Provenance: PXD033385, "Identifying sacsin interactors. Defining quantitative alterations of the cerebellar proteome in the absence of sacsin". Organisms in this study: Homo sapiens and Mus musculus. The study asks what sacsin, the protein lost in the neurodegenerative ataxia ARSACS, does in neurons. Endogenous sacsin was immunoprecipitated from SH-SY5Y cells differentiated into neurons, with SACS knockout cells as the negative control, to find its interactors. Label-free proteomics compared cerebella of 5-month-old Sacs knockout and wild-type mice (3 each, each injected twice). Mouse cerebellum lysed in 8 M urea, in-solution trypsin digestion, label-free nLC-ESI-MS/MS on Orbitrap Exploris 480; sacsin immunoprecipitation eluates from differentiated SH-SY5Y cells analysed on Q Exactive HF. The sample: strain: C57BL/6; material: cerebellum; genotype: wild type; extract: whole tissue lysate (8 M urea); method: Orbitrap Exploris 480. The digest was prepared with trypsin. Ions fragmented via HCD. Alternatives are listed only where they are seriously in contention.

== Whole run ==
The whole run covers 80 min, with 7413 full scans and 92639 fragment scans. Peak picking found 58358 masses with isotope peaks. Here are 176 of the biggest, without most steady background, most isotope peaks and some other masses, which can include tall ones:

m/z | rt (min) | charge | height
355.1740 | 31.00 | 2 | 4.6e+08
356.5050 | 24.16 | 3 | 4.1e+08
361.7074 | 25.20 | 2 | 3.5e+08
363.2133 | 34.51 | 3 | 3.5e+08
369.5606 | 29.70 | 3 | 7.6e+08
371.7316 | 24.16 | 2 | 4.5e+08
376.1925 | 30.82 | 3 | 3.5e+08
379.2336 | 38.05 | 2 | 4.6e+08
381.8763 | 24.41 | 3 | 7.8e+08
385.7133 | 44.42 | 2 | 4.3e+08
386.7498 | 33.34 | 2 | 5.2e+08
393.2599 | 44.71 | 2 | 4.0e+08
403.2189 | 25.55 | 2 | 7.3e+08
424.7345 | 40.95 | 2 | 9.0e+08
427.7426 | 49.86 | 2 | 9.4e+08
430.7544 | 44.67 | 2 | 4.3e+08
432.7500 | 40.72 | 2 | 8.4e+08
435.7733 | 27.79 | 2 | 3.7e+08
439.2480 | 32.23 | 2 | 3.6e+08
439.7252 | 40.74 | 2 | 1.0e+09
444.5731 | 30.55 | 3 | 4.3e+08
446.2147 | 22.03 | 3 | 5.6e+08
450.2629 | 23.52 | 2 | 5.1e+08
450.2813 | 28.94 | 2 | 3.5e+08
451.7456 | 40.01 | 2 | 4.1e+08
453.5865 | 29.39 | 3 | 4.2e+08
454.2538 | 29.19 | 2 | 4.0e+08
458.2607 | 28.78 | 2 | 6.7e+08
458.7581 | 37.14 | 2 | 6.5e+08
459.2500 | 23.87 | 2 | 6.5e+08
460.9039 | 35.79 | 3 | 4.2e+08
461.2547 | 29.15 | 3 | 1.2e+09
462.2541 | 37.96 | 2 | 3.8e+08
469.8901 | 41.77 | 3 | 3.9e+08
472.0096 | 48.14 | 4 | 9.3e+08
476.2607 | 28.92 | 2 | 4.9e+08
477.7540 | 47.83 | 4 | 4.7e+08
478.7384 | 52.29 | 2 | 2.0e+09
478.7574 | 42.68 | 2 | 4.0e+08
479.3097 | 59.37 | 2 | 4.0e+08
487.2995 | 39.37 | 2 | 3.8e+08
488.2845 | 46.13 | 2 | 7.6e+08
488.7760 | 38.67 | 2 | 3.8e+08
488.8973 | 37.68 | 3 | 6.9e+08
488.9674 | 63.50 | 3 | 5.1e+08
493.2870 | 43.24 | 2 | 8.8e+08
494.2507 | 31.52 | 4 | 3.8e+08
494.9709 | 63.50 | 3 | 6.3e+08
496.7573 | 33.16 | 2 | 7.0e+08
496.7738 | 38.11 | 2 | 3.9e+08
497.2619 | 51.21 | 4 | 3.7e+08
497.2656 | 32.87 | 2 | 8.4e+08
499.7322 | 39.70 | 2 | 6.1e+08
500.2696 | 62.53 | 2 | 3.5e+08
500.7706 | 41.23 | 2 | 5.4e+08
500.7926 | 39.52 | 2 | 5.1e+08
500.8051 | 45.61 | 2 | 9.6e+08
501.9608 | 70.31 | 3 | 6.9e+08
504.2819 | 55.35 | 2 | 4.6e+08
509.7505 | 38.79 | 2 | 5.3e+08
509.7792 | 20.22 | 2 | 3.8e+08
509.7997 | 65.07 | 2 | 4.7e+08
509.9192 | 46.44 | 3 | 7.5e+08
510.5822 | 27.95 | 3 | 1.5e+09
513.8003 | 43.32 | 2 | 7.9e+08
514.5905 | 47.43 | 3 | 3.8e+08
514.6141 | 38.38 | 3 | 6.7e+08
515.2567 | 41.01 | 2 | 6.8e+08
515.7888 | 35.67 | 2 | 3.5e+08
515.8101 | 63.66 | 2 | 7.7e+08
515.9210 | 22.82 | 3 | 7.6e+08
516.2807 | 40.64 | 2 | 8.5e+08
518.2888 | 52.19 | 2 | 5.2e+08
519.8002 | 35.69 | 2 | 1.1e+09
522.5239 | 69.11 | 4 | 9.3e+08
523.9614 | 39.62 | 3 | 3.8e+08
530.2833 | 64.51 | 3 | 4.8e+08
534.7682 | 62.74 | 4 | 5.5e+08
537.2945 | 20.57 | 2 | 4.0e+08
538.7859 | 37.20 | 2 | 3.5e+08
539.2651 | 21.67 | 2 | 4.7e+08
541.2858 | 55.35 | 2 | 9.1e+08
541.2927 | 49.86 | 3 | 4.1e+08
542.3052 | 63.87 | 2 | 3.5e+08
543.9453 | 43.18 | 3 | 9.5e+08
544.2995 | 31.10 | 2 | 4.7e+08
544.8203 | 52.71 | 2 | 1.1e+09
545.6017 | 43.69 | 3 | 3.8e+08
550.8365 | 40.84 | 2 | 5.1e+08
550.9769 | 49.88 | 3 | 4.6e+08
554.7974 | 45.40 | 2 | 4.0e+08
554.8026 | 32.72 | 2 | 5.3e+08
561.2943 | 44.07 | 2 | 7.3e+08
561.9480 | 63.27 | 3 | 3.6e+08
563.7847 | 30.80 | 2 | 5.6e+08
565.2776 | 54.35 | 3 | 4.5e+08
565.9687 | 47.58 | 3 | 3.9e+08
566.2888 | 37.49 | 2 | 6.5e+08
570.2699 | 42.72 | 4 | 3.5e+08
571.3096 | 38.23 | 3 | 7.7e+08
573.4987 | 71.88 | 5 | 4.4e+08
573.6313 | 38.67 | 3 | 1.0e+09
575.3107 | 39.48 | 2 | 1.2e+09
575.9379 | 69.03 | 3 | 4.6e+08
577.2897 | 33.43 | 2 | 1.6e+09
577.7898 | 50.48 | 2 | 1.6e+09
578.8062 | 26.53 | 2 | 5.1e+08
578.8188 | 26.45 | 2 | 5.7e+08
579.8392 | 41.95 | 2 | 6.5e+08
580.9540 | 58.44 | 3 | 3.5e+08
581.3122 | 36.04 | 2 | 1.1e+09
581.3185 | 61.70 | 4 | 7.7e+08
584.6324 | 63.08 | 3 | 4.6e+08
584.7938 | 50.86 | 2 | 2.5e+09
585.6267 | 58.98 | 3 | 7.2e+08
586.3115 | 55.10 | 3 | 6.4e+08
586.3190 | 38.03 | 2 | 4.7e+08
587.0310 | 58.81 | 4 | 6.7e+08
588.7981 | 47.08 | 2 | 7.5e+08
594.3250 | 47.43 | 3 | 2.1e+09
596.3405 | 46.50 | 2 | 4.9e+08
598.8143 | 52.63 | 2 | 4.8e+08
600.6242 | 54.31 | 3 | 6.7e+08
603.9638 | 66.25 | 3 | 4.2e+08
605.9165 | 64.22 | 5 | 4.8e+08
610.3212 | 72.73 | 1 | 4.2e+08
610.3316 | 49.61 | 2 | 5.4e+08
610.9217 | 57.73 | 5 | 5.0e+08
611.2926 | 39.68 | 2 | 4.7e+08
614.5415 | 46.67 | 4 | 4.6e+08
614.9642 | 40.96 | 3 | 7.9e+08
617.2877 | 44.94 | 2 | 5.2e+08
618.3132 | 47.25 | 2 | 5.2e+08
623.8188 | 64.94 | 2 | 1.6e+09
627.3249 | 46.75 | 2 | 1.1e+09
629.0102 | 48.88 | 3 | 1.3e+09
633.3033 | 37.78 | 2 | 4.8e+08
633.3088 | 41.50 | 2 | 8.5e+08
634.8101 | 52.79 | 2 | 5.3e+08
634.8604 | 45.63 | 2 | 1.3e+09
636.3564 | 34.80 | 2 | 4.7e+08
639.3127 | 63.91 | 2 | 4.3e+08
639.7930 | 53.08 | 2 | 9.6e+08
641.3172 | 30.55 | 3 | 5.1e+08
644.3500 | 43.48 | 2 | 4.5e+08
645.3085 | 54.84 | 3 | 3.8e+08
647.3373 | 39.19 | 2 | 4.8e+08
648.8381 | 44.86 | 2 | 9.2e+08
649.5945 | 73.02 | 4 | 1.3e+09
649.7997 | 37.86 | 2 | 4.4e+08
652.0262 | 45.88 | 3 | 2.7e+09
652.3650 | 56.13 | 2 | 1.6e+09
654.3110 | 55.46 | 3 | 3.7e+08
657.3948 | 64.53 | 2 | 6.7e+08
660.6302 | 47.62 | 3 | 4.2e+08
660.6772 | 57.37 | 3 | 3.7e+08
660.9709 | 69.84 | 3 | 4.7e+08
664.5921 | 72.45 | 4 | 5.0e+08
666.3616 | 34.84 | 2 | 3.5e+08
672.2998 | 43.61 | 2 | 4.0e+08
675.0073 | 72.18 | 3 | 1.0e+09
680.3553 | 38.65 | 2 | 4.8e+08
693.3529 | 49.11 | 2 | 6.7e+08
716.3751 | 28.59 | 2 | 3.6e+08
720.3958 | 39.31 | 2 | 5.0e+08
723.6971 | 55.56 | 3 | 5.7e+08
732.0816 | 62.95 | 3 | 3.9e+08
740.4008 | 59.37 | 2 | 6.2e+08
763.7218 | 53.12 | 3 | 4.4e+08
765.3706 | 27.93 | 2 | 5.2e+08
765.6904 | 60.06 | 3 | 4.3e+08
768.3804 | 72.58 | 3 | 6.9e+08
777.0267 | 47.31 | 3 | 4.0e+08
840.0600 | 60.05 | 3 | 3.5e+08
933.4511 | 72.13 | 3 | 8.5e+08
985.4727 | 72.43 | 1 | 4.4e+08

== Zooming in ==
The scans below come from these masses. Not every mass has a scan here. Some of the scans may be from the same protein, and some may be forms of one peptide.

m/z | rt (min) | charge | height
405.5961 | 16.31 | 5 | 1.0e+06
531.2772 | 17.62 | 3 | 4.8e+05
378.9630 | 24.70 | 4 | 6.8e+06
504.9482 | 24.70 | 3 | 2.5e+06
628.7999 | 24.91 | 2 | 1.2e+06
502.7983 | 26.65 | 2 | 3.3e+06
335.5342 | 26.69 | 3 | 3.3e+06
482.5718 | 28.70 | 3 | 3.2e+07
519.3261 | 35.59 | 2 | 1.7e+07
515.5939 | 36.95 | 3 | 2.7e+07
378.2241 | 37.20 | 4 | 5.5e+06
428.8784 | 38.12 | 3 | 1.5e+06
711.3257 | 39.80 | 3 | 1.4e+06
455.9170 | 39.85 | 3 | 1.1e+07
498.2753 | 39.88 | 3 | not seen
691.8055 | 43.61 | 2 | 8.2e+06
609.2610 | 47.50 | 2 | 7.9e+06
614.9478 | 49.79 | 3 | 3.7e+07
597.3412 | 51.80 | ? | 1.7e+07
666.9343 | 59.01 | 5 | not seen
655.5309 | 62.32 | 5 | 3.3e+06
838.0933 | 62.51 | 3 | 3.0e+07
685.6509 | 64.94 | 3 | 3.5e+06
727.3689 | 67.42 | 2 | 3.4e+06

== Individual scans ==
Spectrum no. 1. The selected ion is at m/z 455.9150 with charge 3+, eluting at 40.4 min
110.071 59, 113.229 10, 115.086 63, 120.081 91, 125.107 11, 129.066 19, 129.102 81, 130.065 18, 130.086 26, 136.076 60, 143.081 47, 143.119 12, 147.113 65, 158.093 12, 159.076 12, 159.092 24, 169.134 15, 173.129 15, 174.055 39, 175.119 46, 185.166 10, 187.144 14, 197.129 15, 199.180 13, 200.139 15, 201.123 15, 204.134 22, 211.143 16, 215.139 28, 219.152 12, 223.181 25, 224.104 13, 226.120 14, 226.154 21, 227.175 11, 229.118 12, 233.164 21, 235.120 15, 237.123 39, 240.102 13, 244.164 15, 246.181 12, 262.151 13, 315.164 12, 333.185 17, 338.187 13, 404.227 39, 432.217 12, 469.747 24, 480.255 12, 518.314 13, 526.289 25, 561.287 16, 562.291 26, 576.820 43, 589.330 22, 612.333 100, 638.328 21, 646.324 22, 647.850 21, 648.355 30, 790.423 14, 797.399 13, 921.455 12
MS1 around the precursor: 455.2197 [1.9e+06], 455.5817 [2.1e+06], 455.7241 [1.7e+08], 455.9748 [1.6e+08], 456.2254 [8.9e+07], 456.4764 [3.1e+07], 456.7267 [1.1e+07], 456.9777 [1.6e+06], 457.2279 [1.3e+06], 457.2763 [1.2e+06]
Ion assignments:
a2 115.086
imm. F 120.081
b2 143.081
y1-NH3 158.093
y1 175.119
b4 315.164
y6²⁺ 404.227
y7²⁺ 469.747
y8²⁺ 526.289
y10²⁺ 612.333
y11²⁺ 647.850
y11²⁺ isotope 648.355
y6-NH3 790.423
y7-NH3 921.455
Plausible peptides: {"AAATLMTERVFR": "99%"}

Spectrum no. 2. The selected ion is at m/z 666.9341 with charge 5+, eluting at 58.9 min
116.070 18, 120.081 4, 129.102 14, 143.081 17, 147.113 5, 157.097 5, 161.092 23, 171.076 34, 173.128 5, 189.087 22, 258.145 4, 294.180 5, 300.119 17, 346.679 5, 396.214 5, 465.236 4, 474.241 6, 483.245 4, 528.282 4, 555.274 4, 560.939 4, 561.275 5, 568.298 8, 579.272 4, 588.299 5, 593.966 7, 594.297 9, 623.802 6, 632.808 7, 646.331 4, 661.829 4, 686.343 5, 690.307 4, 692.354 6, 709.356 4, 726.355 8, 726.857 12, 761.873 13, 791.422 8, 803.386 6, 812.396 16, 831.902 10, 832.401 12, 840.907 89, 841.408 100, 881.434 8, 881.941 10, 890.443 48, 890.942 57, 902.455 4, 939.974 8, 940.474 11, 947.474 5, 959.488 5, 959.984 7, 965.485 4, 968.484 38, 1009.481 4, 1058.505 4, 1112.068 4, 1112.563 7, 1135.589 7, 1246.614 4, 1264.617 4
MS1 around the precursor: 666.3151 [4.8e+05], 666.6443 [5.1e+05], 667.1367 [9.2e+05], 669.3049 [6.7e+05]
Ion assignments:
imm. F 120.081
y1-H2O 129.102
y1 147.113
int. GV 157.097
a2 161.092
b2-H2O 171.076
b2 189.087
int. SIG 258.145
y2 294.180
b3-H2O 300.119
y4 528.282
y15³⁺ 560.939
y15³⁺ isotope 561.275
int. PC[Carbamidomethyl]AHL 579.272
y16³⁺ 593.966
y16³⁺ isotope 594.297
b12-H2O²⁺ 632.808
y11²⁺ 661.829
y6 686.343
int. PC[Carbamidomethyl]AHLL 692.354
y12²⁺ 726.355
b14²⁺ 726.857
y13²⁺ 761.873
y14-H2O²⁺ 803.386
y14²⁺ 812.396
y15-H2O²⁺ 831.902
y15-NH3²⁺ 832.401
y15²⁺ 840.907
y15²⁺ isotope 841.408
y16-H2O²⁺ 881.434
y16-H2O²⁺ isotope 881.941
y16²⁺ 890.443
y16²⁺ isotope 890.942
y17²⁺ 939.974
b19²⁺ 940.474
y18-H2O²⁺ 959.488
y18-H2O²⁺ isotope 959.984
y18²⁺ 968.484
b9 1009.481
y21²⁺ 1112.068
y21²⁺ isotope 1112.563
Plausible peptides: {"STEPC[Carbamidomethyl]AHLLVSSIGVVGTAEQNRTHSASFFK": "99%"}

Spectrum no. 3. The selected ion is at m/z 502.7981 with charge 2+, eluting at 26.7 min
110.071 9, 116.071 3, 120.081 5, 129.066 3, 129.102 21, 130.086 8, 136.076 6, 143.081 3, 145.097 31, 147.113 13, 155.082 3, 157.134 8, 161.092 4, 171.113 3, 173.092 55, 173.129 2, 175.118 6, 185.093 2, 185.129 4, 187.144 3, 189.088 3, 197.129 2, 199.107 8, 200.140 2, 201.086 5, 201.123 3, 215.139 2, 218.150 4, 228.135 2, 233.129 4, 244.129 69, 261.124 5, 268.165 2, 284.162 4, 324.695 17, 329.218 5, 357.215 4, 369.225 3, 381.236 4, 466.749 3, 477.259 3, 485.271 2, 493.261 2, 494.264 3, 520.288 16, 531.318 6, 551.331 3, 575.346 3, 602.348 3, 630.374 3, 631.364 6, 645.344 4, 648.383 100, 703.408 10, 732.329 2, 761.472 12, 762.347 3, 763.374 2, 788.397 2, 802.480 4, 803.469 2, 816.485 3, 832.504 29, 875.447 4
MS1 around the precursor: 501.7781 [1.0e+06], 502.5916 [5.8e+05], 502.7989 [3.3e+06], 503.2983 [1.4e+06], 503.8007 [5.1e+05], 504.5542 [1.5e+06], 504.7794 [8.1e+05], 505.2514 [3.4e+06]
Ion assignments:
imm. F 120.081
y1-H2O 129.102
y1-NH3 130.086
int. AA 143.081
a2 145.097
y1 147.113
b2-H2O 155.082
int. AL-CO 157.134
int. PT-CO 171.113
b2 173.092
int. AL 185.129
int. PT 199.107
b3 244.129
y5²⁺ 324.695
a4 329.218
b4 357.215
y6²⁺ 381.236
y4 551.331
y5-H2O 630.374
y5 648.383
y6 761.472
y7 832.504
Plausible peptides: {"TAALPTFRK": "99%"}

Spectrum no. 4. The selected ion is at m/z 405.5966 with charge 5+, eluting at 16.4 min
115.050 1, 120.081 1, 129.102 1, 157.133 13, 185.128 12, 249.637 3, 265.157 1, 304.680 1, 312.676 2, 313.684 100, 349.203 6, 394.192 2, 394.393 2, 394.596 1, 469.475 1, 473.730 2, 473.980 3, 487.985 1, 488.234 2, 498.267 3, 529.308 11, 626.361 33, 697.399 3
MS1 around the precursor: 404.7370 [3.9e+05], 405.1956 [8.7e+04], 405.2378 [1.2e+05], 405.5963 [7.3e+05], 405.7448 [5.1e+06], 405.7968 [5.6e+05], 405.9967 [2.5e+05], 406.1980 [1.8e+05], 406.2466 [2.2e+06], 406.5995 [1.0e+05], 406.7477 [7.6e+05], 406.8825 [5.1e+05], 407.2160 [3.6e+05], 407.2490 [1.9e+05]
Ion assignments:
imm. F 120.081
y4²⁺ 265.157
y5-H2O²⁺ 304.680
y5²⁺ 313.684
y4 529.308
y5 626.361
Plausible peptides: {"EEEHFSQSMVPPPKPER": "60%"}

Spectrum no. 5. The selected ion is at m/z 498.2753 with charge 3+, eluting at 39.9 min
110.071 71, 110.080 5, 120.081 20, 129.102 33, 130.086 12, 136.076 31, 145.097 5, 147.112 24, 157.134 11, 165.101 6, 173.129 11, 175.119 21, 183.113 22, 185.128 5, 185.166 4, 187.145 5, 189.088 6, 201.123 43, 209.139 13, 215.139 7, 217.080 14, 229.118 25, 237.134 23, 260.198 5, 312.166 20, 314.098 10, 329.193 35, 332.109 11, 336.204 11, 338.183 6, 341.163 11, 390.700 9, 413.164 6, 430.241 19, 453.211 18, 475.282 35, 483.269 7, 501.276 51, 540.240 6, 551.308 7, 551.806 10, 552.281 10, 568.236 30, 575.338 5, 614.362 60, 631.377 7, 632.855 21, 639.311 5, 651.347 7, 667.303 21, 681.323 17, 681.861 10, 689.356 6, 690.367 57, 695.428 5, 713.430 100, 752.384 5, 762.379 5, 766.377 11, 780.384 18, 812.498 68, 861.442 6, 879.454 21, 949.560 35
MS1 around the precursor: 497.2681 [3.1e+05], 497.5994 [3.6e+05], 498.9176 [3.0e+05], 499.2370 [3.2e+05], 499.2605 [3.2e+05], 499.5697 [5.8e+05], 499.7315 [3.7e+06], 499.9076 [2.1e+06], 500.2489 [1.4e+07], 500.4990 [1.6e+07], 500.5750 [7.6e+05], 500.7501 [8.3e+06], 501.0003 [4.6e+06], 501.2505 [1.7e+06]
Ion assignments:
imm. H 110.071
int. IA-CO 157.134
y3²⁺ 165.101
y1 175.119
int. IA 185.128
int. DT-CO 189.088
a2 201.123
int. VH-CO 209.139
int. DT 217.080
b2 229.118
int. VH 237.134
y3-NH3 312.166
int. DDT-H2O 314.098
y3 329.193
int. DDT 332.109
int. VHV 336.204
int. TVH 338.183
b6²⁺ 341.163
b7²⁺ 390.700
y4 430.241
int. DTVH 453.211
y9²⁺ 475.282
y5-H2O 483.269
y5 501.276
y11²⁺ 575.338
y6 614.362
y12²⁺ 632.855
b6 681.323
y13-NH3²⁺ 681.861
y13²⁺ 690.367
y7-H2O 695.428
y7 713.430
b7-H2O 762.379
b7 780.384
y8 812.498
b8-H2O 861.442
b8 879.454
y9 949.560
Plausible peptides: {"LDDTVHVVIATPGR": "99%"}

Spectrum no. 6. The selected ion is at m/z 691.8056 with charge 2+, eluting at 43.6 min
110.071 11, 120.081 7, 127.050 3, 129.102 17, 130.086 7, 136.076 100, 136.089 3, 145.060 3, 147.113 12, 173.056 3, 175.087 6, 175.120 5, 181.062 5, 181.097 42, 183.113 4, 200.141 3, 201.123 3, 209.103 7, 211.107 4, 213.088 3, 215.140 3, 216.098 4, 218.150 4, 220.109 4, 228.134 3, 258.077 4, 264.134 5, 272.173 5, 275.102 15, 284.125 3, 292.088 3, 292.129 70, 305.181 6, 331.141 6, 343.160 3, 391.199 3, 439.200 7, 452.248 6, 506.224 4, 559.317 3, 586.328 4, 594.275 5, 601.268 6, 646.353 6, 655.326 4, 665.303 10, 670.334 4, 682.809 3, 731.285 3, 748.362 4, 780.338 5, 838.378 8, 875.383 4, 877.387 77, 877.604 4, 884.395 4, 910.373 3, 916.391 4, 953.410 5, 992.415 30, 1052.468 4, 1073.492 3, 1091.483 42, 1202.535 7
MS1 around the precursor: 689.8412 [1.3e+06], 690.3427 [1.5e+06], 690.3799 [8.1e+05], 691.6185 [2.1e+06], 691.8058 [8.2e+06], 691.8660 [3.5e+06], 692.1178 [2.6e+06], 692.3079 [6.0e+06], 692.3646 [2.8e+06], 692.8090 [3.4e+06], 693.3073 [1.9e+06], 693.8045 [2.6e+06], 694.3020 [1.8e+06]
Ion assignments: -
Plausible peptides: unknown

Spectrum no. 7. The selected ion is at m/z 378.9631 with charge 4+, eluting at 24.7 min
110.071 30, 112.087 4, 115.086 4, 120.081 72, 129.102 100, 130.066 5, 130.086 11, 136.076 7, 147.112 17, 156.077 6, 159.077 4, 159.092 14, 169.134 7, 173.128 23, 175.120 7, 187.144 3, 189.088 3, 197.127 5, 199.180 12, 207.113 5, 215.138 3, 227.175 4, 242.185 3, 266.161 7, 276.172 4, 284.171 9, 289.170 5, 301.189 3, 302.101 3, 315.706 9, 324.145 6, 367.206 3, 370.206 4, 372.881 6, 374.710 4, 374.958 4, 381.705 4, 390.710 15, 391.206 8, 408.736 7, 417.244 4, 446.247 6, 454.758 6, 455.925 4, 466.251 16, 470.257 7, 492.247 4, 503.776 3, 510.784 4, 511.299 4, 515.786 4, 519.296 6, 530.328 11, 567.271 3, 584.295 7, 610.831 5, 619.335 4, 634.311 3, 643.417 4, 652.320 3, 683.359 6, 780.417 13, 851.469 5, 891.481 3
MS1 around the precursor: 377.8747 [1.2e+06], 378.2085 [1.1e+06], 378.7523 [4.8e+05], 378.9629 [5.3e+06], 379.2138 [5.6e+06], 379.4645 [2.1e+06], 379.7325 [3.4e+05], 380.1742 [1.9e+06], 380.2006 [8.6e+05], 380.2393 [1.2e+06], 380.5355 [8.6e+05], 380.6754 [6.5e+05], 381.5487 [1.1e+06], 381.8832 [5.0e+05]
Ion assignments:
imm. H 110.071
imm. F 120.081
y1-H2O 129.102
y1-NH3 130.086
y1 147.112
imm. W 159.092
int. PV-CO 169.134
int. TI-CO 187.144
int. PV 197.127
int. TI 215.138
int. IK 242.185
y2-H2O 266.161
b2 276.172
y2 284.171
int. WH 324.145
precursor-NH3⁴⁺ 374.710
precursor-NH3⁴⁺ isotope 374.958
y6²⁺ 390.710
y7-NH3²⁺ 446.247
y7²⁺ 454.758
y11³⁺ 455.925
y3 470.257
b4 492.247
y8²⁺ 511.299
y4-NH3 567.271
y4 584.295
y10-NH3²⁺ 610.831
y10²⁺ 619.335
int. PVNWH 634.311
y5 683.359
y6 780.417
y7-NH3 891.481
Plausible peptides: {"FKDTIKPVNWHK": "99%"}

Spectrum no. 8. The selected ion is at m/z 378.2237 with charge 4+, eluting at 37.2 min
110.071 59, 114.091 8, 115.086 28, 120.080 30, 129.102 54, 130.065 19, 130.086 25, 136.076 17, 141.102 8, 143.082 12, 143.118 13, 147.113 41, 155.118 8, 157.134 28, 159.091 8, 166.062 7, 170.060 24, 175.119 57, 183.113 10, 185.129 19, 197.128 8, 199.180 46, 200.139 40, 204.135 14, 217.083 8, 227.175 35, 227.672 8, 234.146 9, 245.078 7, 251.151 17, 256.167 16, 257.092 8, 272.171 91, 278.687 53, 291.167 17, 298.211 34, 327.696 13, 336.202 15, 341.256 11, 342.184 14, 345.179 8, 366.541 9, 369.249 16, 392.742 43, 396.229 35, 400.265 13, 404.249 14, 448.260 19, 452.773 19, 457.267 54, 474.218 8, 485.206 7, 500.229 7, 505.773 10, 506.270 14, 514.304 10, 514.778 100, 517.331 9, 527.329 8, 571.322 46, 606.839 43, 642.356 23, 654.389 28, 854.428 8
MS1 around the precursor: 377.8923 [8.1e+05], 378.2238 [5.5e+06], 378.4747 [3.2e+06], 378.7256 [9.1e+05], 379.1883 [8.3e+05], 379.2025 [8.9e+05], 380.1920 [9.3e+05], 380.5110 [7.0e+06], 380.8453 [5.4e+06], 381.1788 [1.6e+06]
Ion assignments:
int. AA-CO 115.086
int. AA 143.082
int. LA-CO 157.134
y1 175.119
int. LA 185.129
a2 199.180
int. DE-CO 217.083
b2 227.175
int. DE 245.078
int. LAA 256.167
y4²⁺ 278.687
b3 298.211
y5²⁺ 336.202
a4 341.256
b4 369.249
y6²⁺ 392.742
y3 400.265
y7-H2O²⁺ 448.260
y7²⁺ 457.267
y8-H2O²⁺ 505.773
y8²⁺ 514.778
y9²⁺ 571.322
y10²⁺ 606.839
y11²⁺ 642.356
Plausible peptides: {"LLAAIDEIDRPKR": "99%"}

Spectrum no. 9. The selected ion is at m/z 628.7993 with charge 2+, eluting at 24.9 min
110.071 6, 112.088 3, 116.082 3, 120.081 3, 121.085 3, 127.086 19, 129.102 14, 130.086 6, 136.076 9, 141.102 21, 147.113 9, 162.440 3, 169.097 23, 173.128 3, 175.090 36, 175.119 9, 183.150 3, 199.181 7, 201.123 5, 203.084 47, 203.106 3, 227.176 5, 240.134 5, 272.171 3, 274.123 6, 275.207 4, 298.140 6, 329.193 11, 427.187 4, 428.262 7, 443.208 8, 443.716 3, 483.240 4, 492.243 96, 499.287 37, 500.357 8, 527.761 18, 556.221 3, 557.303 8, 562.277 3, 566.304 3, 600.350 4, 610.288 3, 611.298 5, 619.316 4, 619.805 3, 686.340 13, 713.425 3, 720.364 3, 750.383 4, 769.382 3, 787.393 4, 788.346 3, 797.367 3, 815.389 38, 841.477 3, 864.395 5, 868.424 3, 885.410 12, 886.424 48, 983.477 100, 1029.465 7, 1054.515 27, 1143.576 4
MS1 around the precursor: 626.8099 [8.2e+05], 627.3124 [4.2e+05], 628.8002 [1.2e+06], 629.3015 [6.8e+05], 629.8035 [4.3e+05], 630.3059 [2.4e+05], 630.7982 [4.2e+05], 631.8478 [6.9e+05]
Ion assignments:
imm. R-NH3 112.088
int. AP-CO 141.102
int. AP 169.097
a2 175.090
y1 175.119
b2 203.084
int. APA 240.134
y2 272.171
b3 274.123
int. PAE 298.140
y3 329.193
y4 428.262
y8²⁺ 443.716
y9-H2O²⁺ 483.240
y9²⁺ 492.243
y10²⁺ 527.761
int. PAEEE 556.221
y5 557.303
y6 686.340
y7 815.389
y8-H2O 868.424
y8 886.424
y9 983.477
y10 1054.515
Plausible peptides: {"AMAPAEEEVGPR": "99%"}

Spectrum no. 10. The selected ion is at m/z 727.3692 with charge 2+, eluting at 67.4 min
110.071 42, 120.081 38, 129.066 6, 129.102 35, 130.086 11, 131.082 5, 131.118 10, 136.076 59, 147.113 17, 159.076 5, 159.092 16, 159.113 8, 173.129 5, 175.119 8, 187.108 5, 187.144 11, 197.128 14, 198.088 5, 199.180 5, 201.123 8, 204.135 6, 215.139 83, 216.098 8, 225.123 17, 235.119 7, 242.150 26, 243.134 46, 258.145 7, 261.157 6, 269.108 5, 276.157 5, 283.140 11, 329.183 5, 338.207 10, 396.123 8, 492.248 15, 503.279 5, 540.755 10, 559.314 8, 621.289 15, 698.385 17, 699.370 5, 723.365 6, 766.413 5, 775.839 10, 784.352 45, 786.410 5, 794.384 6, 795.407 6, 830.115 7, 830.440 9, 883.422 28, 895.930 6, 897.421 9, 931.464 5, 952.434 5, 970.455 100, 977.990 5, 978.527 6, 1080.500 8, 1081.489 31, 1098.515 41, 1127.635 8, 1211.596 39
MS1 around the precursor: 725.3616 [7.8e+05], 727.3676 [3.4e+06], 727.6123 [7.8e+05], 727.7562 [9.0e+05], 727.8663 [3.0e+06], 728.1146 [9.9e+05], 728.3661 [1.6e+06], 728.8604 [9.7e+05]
Ion assignments:
y1-H2O 129.102
y1-NH3 130.086
imm. Y 136.076
y1 147.113
int. SV-CO 159.113
int. SV 187.108
int. QS-H2O 198.088
a2 215.139
int. QS 216.098
b2-H2O 225.123
int. LQ 242.150
b2 243.134
y2-H2O 258.145
y2 276.157
int. LQS 329.183
b3-H2O 338.207
int. YEC 396.123
y4 492.248
y9-H2O²⁺ 540.755
y5 621.289
y6 784.352
y7 883.422
y8 970.455
y9-H2O 1080.500
y9-NH3 1081.489
y9 1098.515
y10 1211.596
Plausible peptides: {"EILQSVYECIEK": "90%"}

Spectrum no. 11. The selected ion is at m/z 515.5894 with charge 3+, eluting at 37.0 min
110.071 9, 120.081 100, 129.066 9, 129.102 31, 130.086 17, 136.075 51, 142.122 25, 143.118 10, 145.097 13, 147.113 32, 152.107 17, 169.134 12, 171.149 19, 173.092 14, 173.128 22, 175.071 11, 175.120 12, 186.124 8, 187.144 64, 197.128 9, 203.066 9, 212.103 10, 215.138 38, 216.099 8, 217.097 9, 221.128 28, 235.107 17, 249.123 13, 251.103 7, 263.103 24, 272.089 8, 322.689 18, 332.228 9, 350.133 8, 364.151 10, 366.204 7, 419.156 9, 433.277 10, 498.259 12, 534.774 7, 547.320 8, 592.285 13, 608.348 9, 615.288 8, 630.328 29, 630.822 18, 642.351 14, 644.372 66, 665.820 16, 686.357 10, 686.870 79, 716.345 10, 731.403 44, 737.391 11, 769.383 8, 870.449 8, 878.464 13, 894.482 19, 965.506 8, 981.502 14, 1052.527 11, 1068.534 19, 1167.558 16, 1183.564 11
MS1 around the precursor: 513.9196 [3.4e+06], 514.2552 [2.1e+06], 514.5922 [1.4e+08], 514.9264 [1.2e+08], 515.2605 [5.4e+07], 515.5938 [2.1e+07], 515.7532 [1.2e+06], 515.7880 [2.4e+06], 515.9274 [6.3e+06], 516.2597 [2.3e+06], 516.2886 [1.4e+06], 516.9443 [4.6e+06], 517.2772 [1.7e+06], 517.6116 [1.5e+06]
Ion assignments: -
Plausible peptides: no peptide assigned

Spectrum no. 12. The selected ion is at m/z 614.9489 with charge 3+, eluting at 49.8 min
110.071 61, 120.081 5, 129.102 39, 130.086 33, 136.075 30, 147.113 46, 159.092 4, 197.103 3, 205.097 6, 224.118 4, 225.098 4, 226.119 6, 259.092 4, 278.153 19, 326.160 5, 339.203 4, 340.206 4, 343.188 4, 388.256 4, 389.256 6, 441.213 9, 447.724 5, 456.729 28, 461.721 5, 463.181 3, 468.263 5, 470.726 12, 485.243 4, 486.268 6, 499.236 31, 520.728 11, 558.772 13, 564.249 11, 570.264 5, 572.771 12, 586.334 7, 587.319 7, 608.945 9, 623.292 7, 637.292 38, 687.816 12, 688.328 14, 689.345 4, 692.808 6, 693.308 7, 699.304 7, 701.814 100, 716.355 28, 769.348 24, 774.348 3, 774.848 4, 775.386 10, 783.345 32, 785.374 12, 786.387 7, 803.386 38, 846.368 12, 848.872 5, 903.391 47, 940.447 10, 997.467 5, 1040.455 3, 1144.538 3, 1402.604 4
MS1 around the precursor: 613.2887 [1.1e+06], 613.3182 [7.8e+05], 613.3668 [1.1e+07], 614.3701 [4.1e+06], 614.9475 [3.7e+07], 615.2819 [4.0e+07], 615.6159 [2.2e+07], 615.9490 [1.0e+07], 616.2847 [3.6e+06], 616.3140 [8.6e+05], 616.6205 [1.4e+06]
Ion assignments:
imm. H 110.071
imm. F 120.081
y1-H2O 129.102
y1-NH3 130.086
imm. Y 136.075
y1 147.113
imm. W 159.092
int. SH-CO 197.103
int. GF 205.097
int. SH 225.098
int. EE 259.092
y2 278.153
b2-NH3 326.160
b2 343.188
y3 441.213
b7-H2O²⁺ 461.721
int. GFEE 463.181
b7²⁺ 470.726
b8²⁺ 499.236
y8²⁺ 520.728
y9²⁺ 564.249
y4 570.264
b9²⁺ 572.771
precursor-H2O³⁺ 608.945
b10²⁺ 637.292
b11-H2O²⁺ 692.808
b11-H2O²⁺ isotope 693.308
y5 699.304
b11²⁺ 701.814
b5 716.355
a6 775.386
b12²⁺ 783.345
b6-H2O 785.374
b6 803.386
y6 846.368
b13²⁺ 848.872
y7 903.391
b7 940.447
b8 997.467
y8 1040.455
b9 1144.538
Plausible peptides: {"WRLMESHGFEEYMK": "99%"}

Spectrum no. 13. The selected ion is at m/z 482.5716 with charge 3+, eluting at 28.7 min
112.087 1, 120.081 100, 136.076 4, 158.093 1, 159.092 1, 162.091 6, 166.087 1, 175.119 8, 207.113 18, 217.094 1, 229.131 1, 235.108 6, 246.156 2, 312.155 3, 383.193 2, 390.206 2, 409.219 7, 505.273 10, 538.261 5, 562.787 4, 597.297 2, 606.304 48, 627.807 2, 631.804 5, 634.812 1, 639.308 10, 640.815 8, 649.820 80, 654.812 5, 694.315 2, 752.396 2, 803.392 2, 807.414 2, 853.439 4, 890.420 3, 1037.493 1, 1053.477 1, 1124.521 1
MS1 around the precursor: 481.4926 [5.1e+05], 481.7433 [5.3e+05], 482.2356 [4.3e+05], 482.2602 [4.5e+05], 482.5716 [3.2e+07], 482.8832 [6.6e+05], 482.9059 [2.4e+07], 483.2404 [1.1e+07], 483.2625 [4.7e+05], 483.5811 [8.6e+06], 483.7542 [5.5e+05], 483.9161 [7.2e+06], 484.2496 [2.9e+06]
Ion assignments:
imm. R-NH3 112.087
imm. F 120.081
imm. Y 136.076
y1-NH3 158.093
y1 175.119
a2 207.113
b2-H2O 217.094
y2-NH3 229.131
b2 235.108
y2 246.156
y3 409.219
y8²⁺ 505.273
y4 538.261
y9²⁺ 562.787
y10-H2O²⁺ 597.297
y10²⁺ 606.304
y5 639.308
y11-H2O²⁺ 640.815
y11²⁺ 649.820
b6 694.315
y6 752.396
y7 853.439
b9 1037.493
Plausible peptides: {"FSSDRTITEYAR": "99%"}

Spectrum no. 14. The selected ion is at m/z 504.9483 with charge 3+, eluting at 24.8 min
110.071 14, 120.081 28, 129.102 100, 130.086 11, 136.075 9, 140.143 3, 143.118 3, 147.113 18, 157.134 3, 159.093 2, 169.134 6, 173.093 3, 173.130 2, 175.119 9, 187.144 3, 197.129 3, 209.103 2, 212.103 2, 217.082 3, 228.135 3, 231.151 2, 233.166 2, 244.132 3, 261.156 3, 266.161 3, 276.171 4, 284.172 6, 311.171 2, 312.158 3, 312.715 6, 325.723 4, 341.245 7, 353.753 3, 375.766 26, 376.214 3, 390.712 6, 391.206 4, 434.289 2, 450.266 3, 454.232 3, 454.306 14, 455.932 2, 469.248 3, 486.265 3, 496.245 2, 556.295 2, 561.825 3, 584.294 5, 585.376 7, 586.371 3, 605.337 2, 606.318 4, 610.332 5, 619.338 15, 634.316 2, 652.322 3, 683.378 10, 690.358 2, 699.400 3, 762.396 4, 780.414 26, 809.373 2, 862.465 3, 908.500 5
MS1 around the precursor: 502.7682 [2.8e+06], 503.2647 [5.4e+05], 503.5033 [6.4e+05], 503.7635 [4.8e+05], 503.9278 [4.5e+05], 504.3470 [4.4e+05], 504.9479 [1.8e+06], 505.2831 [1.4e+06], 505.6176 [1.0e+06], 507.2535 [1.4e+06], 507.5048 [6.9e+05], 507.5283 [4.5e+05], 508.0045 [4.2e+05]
The same neutral mass as scan 7, at another charge and at about the same time. Shared peaks include scan 7's b2, y1, y2, y4, y6, y6²⁺ and y10²⁺.
Ion assignments:
imm. H 110.071
imm. F 120.081
y1-H2O 129.102
y1-NH3 130.086
y1 147.113
imm. W 159.093
y2-H2O 266.161
b2 276.171
y2 284.172
int. PVN 311.171
y6²⁺ 390.712
y9²⁺ 561.825
y4 584.294
y10-H2O²⁺ 610.332
y10²⁺ 619.338
y6 780.414
Plausible peptides: {"FKDTIKPVNWHK": "99%"}

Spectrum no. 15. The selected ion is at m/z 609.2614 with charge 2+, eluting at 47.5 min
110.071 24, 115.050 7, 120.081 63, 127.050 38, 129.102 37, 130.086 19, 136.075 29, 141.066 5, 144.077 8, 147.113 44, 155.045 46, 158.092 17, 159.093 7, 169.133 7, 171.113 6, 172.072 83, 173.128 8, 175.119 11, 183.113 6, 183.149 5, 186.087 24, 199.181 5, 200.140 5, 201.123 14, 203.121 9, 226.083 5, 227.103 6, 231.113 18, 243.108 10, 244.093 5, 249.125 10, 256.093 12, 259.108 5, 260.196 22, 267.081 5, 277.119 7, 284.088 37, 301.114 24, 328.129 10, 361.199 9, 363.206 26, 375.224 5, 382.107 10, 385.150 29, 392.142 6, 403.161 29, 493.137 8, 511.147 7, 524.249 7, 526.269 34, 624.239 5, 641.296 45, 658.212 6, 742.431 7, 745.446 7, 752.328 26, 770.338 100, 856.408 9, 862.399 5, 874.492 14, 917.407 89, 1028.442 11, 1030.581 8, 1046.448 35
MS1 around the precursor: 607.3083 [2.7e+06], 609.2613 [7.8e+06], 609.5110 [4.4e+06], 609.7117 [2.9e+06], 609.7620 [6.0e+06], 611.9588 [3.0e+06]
Ion assignments:
imm. F 120.081
y1-H2O 129.102
y1-NH3 130.086
imm. Y 136.075
a2 144.077
y1 147.113
b2-NH3 155.045
b2 172.072
int. NE-H2O 226.083
int. NE 244.093
int. EF-CO 249.125
int. EF-H2O 259.108
y2 260.196
int. YC 267.081
int. EF 277.119
b3-NH3 284.088
b3 301.114
y3 363.206
int. DYC 382.107
int. FED 392.142
int. EDYC 511.147
y4 526.269
y5 641.296
y6-H2O 752.328
y6 770.338
y7 917.407
y8-H2O 1028.442
y8 1046.448
Plausible peptides: {"GNEFEDYCLK": "99%"}

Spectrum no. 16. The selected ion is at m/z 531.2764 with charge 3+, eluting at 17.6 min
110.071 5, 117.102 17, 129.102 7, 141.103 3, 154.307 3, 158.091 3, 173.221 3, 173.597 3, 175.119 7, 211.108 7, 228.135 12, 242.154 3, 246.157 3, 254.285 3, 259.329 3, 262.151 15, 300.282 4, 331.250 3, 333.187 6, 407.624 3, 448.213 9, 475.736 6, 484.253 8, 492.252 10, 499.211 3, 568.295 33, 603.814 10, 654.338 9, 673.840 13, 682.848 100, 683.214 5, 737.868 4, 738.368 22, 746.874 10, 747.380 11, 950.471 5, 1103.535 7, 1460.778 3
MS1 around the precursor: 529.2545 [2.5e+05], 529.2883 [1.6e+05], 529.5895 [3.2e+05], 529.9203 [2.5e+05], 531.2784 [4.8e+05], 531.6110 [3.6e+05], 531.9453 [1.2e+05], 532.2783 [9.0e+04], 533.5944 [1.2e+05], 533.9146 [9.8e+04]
Ion assignments:
y1-NH3 158.091
y1 175.119
b2-NH3 211.108
b2 228.135
y2 262.151
y8-NH3²⁺ 475.736
y8²⁺ 484.253
y10²⁺ 568.295
y11²⁺ 603.814
y12²⁺ 654.338
y13-H2O²⁺ 673.840
y13²⁺ 682.848
y14-H2O²⁺ 737.868
y14-NH3²⁺ 738.368
y14²⁺ 746.874
y14²⁺ isotope 747.380
y8-NH3 950.471
Plausible peptides: {"VQGTAPAPERPPESR": "99%"}

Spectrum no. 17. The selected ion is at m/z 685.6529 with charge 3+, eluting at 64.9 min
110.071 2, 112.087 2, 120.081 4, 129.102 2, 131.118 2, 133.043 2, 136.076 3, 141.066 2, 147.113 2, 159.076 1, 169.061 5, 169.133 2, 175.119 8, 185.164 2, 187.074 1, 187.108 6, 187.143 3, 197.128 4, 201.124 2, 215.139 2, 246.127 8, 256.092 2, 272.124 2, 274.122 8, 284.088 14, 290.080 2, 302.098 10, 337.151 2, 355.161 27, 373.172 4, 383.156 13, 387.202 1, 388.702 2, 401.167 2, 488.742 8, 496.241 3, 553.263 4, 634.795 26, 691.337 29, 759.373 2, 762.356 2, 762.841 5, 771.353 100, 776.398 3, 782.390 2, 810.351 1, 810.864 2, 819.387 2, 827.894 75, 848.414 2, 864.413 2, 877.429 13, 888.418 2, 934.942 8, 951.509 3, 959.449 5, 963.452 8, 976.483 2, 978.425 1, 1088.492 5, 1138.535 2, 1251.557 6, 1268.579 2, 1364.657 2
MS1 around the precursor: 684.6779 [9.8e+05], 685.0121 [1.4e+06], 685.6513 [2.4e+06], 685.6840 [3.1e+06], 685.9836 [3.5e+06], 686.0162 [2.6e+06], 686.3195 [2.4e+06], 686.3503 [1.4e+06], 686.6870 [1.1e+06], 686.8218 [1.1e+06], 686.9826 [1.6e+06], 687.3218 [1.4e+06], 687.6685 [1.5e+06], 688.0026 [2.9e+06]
Ion assignments:
imm. R-NH3 112.087
imm. C(cam) 133.043
imm. Y 136.076
a2 159.076
b2-H2O 169.061
y1 175.119
b2 187.074
int. LC[Carbamidomethyl]-CO 246.127
int. GDV 272.124
int. LC[Carbamidomethyl] 274.122
b3-H2O 284.088
b3 302.098
a4 373.172
b4-H2O 383.156
y5²⁺ 388.702
b4 401.167
y7²⁺ 488.742
b5-H2O 496.241
y8²⁺ 553.263
y9²⁺ 634.795
y10²⁺ 691.337
y5-NH3 759.373
y11-NH3²⁺ 762.841
y11²⁺ 771.353
y5 776.398
y12-NH3²⁺ 819.387
y12²⁺ 827.894
y13²⁺ 877.429
y6-NH3 888.418
y14²⁺ 934.942
y7-NH3 959.449
y15²⁺ 963.452
y7 976.483
y8-NH3 1088.492
y9-NH3 1251.557
y9 1268.579
Plausible peptides: {"EGDVLC[Carbamidomethyl]IYEAEMQWRR": "99%"}

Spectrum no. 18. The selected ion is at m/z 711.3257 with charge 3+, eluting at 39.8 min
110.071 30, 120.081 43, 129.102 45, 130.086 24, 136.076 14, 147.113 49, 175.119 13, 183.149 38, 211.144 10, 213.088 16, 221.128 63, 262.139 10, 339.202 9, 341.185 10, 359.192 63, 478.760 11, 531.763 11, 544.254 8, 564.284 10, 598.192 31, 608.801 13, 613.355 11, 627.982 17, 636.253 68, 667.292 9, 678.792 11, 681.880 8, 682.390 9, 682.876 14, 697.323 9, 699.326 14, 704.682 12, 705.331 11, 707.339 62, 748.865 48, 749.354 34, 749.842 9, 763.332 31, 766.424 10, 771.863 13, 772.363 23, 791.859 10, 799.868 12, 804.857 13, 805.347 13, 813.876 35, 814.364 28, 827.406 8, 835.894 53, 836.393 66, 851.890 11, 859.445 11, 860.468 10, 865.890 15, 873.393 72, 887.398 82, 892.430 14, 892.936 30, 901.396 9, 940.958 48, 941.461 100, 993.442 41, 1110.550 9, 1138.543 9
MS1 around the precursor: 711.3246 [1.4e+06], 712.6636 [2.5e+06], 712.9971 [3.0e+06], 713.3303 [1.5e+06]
Ion assignments:
imm. F 120.081
y1-H2O 129.102
y1-NH3 130.086
y1 147.113
y2 262.139
y3-H2O 341.185
y3 359.192
b5 636.253
precursor-H2O³⁺ 705.331
y12²⁺ 748.865
b12²⁺ 763.332
b13-H2O²⁺ 804.857
b13-NH3²⁺ 805.347
b13²⁺ 813.876
b7-H2O 814.364
b14²⁺ 887.398
b16²⁺ 993.442
Plausible peptides: {"FGC[Carbamidomethyl]RDPVRTC[Carbamidomethyl]FETFPDK": "90%"}

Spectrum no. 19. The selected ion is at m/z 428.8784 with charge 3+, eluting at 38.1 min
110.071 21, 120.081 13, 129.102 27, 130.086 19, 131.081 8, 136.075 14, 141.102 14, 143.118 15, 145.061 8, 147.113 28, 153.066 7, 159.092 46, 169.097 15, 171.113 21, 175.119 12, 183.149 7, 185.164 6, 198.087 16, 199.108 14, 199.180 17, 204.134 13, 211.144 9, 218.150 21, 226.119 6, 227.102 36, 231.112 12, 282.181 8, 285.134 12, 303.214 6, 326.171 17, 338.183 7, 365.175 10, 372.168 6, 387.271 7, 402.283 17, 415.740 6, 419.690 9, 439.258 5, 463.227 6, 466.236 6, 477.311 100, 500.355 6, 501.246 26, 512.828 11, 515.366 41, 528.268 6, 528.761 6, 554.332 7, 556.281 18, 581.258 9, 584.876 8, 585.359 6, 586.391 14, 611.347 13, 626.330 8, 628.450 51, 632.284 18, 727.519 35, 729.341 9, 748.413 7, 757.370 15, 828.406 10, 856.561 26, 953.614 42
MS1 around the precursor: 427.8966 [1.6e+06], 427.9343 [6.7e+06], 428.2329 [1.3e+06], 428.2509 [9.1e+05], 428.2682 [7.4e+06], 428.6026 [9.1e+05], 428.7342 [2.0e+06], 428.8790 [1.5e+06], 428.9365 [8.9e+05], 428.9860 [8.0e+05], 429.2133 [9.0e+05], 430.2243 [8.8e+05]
Ion assignments:
imm. H 110.071
imm. F 120.081
imm. Y 136.075
y1 175.119
b2 285.134
y2 338.183
y5²⁺ 365.175
b3 372.168
y3 501.246
y4 632.284
y5 729.341
Plausible peptides: {"FHSLAPMYYR": "99%"}
Likely co-fragmented peptide: LGSAPEVLLVRK (3+), giving y1 147.113, b2 171.113, y2 303.214, y3 402.283, y4 515.366, y5 628.450, y6 727.519, y7 856.561, y8 953.614

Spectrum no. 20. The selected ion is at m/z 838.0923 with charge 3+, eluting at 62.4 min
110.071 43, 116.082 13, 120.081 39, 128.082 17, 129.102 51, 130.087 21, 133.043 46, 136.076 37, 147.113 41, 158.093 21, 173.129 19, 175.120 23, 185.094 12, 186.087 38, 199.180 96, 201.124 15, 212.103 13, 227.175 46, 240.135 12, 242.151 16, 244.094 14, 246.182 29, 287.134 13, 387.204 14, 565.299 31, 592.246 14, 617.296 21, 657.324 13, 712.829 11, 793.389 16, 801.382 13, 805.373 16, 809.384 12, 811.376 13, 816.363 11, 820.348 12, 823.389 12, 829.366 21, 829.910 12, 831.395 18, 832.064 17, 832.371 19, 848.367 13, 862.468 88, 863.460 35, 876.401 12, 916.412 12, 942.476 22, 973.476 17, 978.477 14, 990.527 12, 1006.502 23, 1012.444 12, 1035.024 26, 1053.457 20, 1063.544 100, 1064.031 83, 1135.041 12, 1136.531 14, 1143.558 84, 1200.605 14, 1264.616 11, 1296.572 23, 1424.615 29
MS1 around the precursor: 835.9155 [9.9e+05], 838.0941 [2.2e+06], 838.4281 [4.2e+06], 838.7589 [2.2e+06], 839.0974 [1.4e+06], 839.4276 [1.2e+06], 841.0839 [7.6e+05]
Ion assignments:
imm. F 120.081
y1-H2O 129.102
y1-NH3 130.087
imm. C(cam) 133.043
imm. Y 136.076
y1 147.113
int. TV-CO 173.129
int. GGA 186.087
a2 199.180
int. TV 201.124
b2 227.175
int. IQ 242.151
y2 246.182
b3 387.204
y5 565.299
int. PTVFGD 617.296
y8 862.468
y17²⁺ 942.476
y9 990.527
y19²⁺ 1006.502
y20²⁺ 1035.024
y21²⁺ 1063.544
y22-NH3²⁺ 1135.041
y22²⁺ 1143.558
Plausible peptides: {"LLC[Carbamidomethyl]GGGAAADRGYFIQPTVFGDVK": "90%"}

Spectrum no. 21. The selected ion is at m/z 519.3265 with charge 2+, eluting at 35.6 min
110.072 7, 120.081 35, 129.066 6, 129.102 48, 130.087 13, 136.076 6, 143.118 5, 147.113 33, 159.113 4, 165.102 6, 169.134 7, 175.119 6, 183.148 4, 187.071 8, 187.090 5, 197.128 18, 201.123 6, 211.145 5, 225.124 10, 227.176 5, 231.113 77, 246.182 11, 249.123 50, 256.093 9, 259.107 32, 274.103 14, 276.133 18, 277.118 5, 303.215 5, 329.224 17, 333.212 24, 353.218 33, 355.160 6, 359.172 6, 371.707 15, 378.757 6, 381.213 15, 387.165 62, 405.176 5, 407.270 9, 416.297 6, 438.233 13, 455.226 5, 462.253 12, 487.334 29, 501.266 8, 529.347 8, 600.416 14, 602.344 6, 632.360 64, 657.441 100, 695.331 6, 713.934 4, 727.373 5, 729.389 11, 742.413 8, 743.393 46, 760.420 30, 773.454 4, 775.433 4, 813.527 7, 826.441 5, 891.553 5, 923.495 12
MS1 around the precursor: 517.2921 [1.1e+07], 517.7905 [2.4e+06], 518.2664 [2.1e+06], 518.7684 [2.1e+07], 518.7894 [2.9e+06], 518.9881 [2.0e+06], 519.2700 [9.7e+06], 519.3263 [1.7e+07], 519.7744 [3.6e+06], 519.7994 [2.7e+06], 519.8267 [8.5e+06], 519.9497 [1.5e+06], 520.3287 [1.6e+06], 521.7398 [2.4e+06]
Ion assignments:
y1-H2O 129.102
y1-NH3 130.087
y1 147.113
a2 197.128
b2 225.124
y2 303.215
y6²⁺ 329.224
a4 353.218
y7²⁺ 378.757
b4 381.213
y8²⁺ 407.270
y3 416.297
b5 438.233
y4 487.334
y5 600.416
y6 657.441
y8 813.527
b9 891.553
Plausible peptides: {"[Glu->pyro-Glu]-ELGVGLALRK": "70%"}

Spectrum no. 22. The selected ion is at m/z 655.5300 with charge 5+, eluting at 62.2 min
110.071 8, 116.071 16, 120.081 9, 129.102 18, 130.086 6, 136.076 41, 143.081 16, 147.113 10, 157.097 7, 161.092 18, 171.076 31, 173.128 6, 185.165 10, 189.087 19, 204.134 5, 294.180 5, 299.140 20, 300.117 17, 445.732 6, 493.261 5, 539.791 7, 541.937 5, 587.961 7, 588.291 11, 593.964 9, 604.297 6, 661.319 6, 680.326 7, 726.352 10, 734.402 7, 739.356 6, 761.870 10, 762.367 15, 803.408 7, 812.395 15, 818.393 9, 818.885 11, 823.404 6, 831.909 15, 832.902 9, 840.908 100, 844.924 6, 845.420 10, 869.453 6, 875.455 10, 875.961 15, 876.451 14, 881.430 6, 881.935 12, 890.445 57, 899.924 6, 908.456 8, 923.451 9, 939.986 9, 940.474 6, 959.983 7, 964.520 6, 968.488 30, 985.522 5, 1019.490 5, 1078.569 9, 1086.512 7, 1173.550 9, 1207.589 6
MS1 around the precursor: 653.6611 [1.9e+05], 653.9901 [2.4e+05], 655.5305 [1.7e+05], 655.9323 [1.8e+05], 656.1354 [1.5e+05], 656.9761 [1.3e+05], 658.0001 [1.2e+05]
Against scan 2, the neutral mass is about 57.02 Da lighter. The peaks in common include that scan's y12²⁺, y13²⁺, y14²⁺, y15²⁺, y16²⁺, y16³⁺, y17²⁺ and y18²⁺. Shifted by that mass, divided by the ion's charge: that scan's y15³⁺ to 541.937 (y14³⁺ here).
Ion assignments:
imm. H 110.071
imm. F 120.081
y1-H2O 129.102
y1-NH3 130.086
y1 147.113
int. GV 157.097
a2 161.092
b2-H2O 171.076
b2 189.087
y2 294.180
b3-H2O 300.117
y14³⁺ 541.937
y16³⁺ 593.964
b12-H2O²⁺ 604.297
y12²⁺ 726.352
y13²⁺ 761.870
y13²⁺ isotope 762.367
y14-H2O²⁺ 803.408
y14²⁺ 812.395
y7 823.404
y15-H2O²⁺ 831.909
y15²⁺ 840.908
b18²⁺ 876.451
y16-H2O²⁺ 881.430
y16-NH3²⁺ 881.935
y16²⁺ 890.445
y17²⁺ 939.986
y18-NH3²⁺ 959.983
y18²⁺ 968.488
b12-H2O 1207.589
Plausible peptides: {"STEPCAHLLVSSIGVVGTAEQNRTHSASFFK": "90%"}

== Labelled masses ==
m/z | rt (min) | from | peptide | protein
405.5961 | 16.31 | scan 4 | EEEHFSQSMVPPPKPER (uncertain) | Arhgap32, if the peptide is right
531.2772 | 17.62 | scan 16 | VQGTAPAPERPPESR | Arhgap32
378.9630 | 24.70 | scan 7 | FKDTIKPVNWHK | Tmem30a
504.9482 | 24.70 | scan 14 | FKDTIKPVNWHK | Tmem30a
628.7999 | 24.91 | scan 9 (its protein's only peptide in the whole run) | AMAPAEEEVGPR | Camsap3 (rests on one peptide)
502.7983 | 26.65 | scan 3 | TAALPTFRK | Tmem30a (or a close relative)
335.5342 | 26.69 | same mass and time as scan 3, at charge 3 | TAALPTFRK | Tmem30a (or a close relative)
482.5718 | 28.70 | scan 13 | FSSDRTITEYAR | Pygb
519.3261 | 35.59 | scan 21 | [Glu->pyro-Glu]-ELGVGLALRK (uncertain) | Fabp5, if the peptide is right
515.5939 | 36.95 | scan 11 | not assigned | -
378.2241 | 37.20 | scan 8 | LLAAIDEIDRPKR | Vps50
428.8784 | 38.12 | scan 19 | FHSLAPMYYR | Rab31
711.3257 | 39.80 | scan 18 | FGC[Carbamidomethyl]RDPVRTC[Carbamidomethyl]FETFPDK | Pygb
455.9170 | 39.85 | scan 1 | AAATLMTERVFR | Slc4a1
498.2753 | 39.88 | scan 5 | LDDTVHVVIATPGR | Ddx6
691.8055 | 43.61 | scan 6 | not assigned | -
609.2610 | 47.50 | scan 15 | GNEFEDYCLK | Ddx6
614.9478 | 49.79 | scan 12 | WRLMESHGFEEYMK | Fabp5
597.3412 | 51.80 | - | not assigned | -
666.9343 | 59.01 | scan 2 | STEPC[Carbamidomethyl]AHLLVSSIGVVGTAEQNRTHSASFFK | Ddt
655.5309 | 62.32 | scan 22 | STEPCAHLLVSSIGVVGTAEQNRTHSASFFK | Ddt
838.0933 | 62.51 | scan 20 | LLC[Carbamidomethyl]GGGAAADRGYFIQPTVFGDVK | Aldh2
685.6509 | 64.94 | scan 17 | EGDVLC[Carbamidomethyl]IYEAEMQWRR | Ndufb10
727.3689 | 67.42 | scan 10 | EILQSVYECIEK | Gk

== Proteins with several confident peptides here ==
- Scans 3, 7 and 14: 2 peptides of Cell cycle control protein 50A (Tmem30a, Q8VEK0). These scans cover residues 229-240 and 266-274 of its 364 residues. 1 of the peptides could also come from a close relative.
- Scans 5 and 15: 2 peptides of Probable ATP-dependent RNA helicase DDX6 (Ddx6, P54823). These scans cover residues 95-104 and 212-225 of its 483 residues.
- Scans 13 and 18: 2 peptides of Glycogen phosphorylase, brain form (Pygb, Q8CI94). These scans cover residues 317-333 and 812-823 of its 843 residues.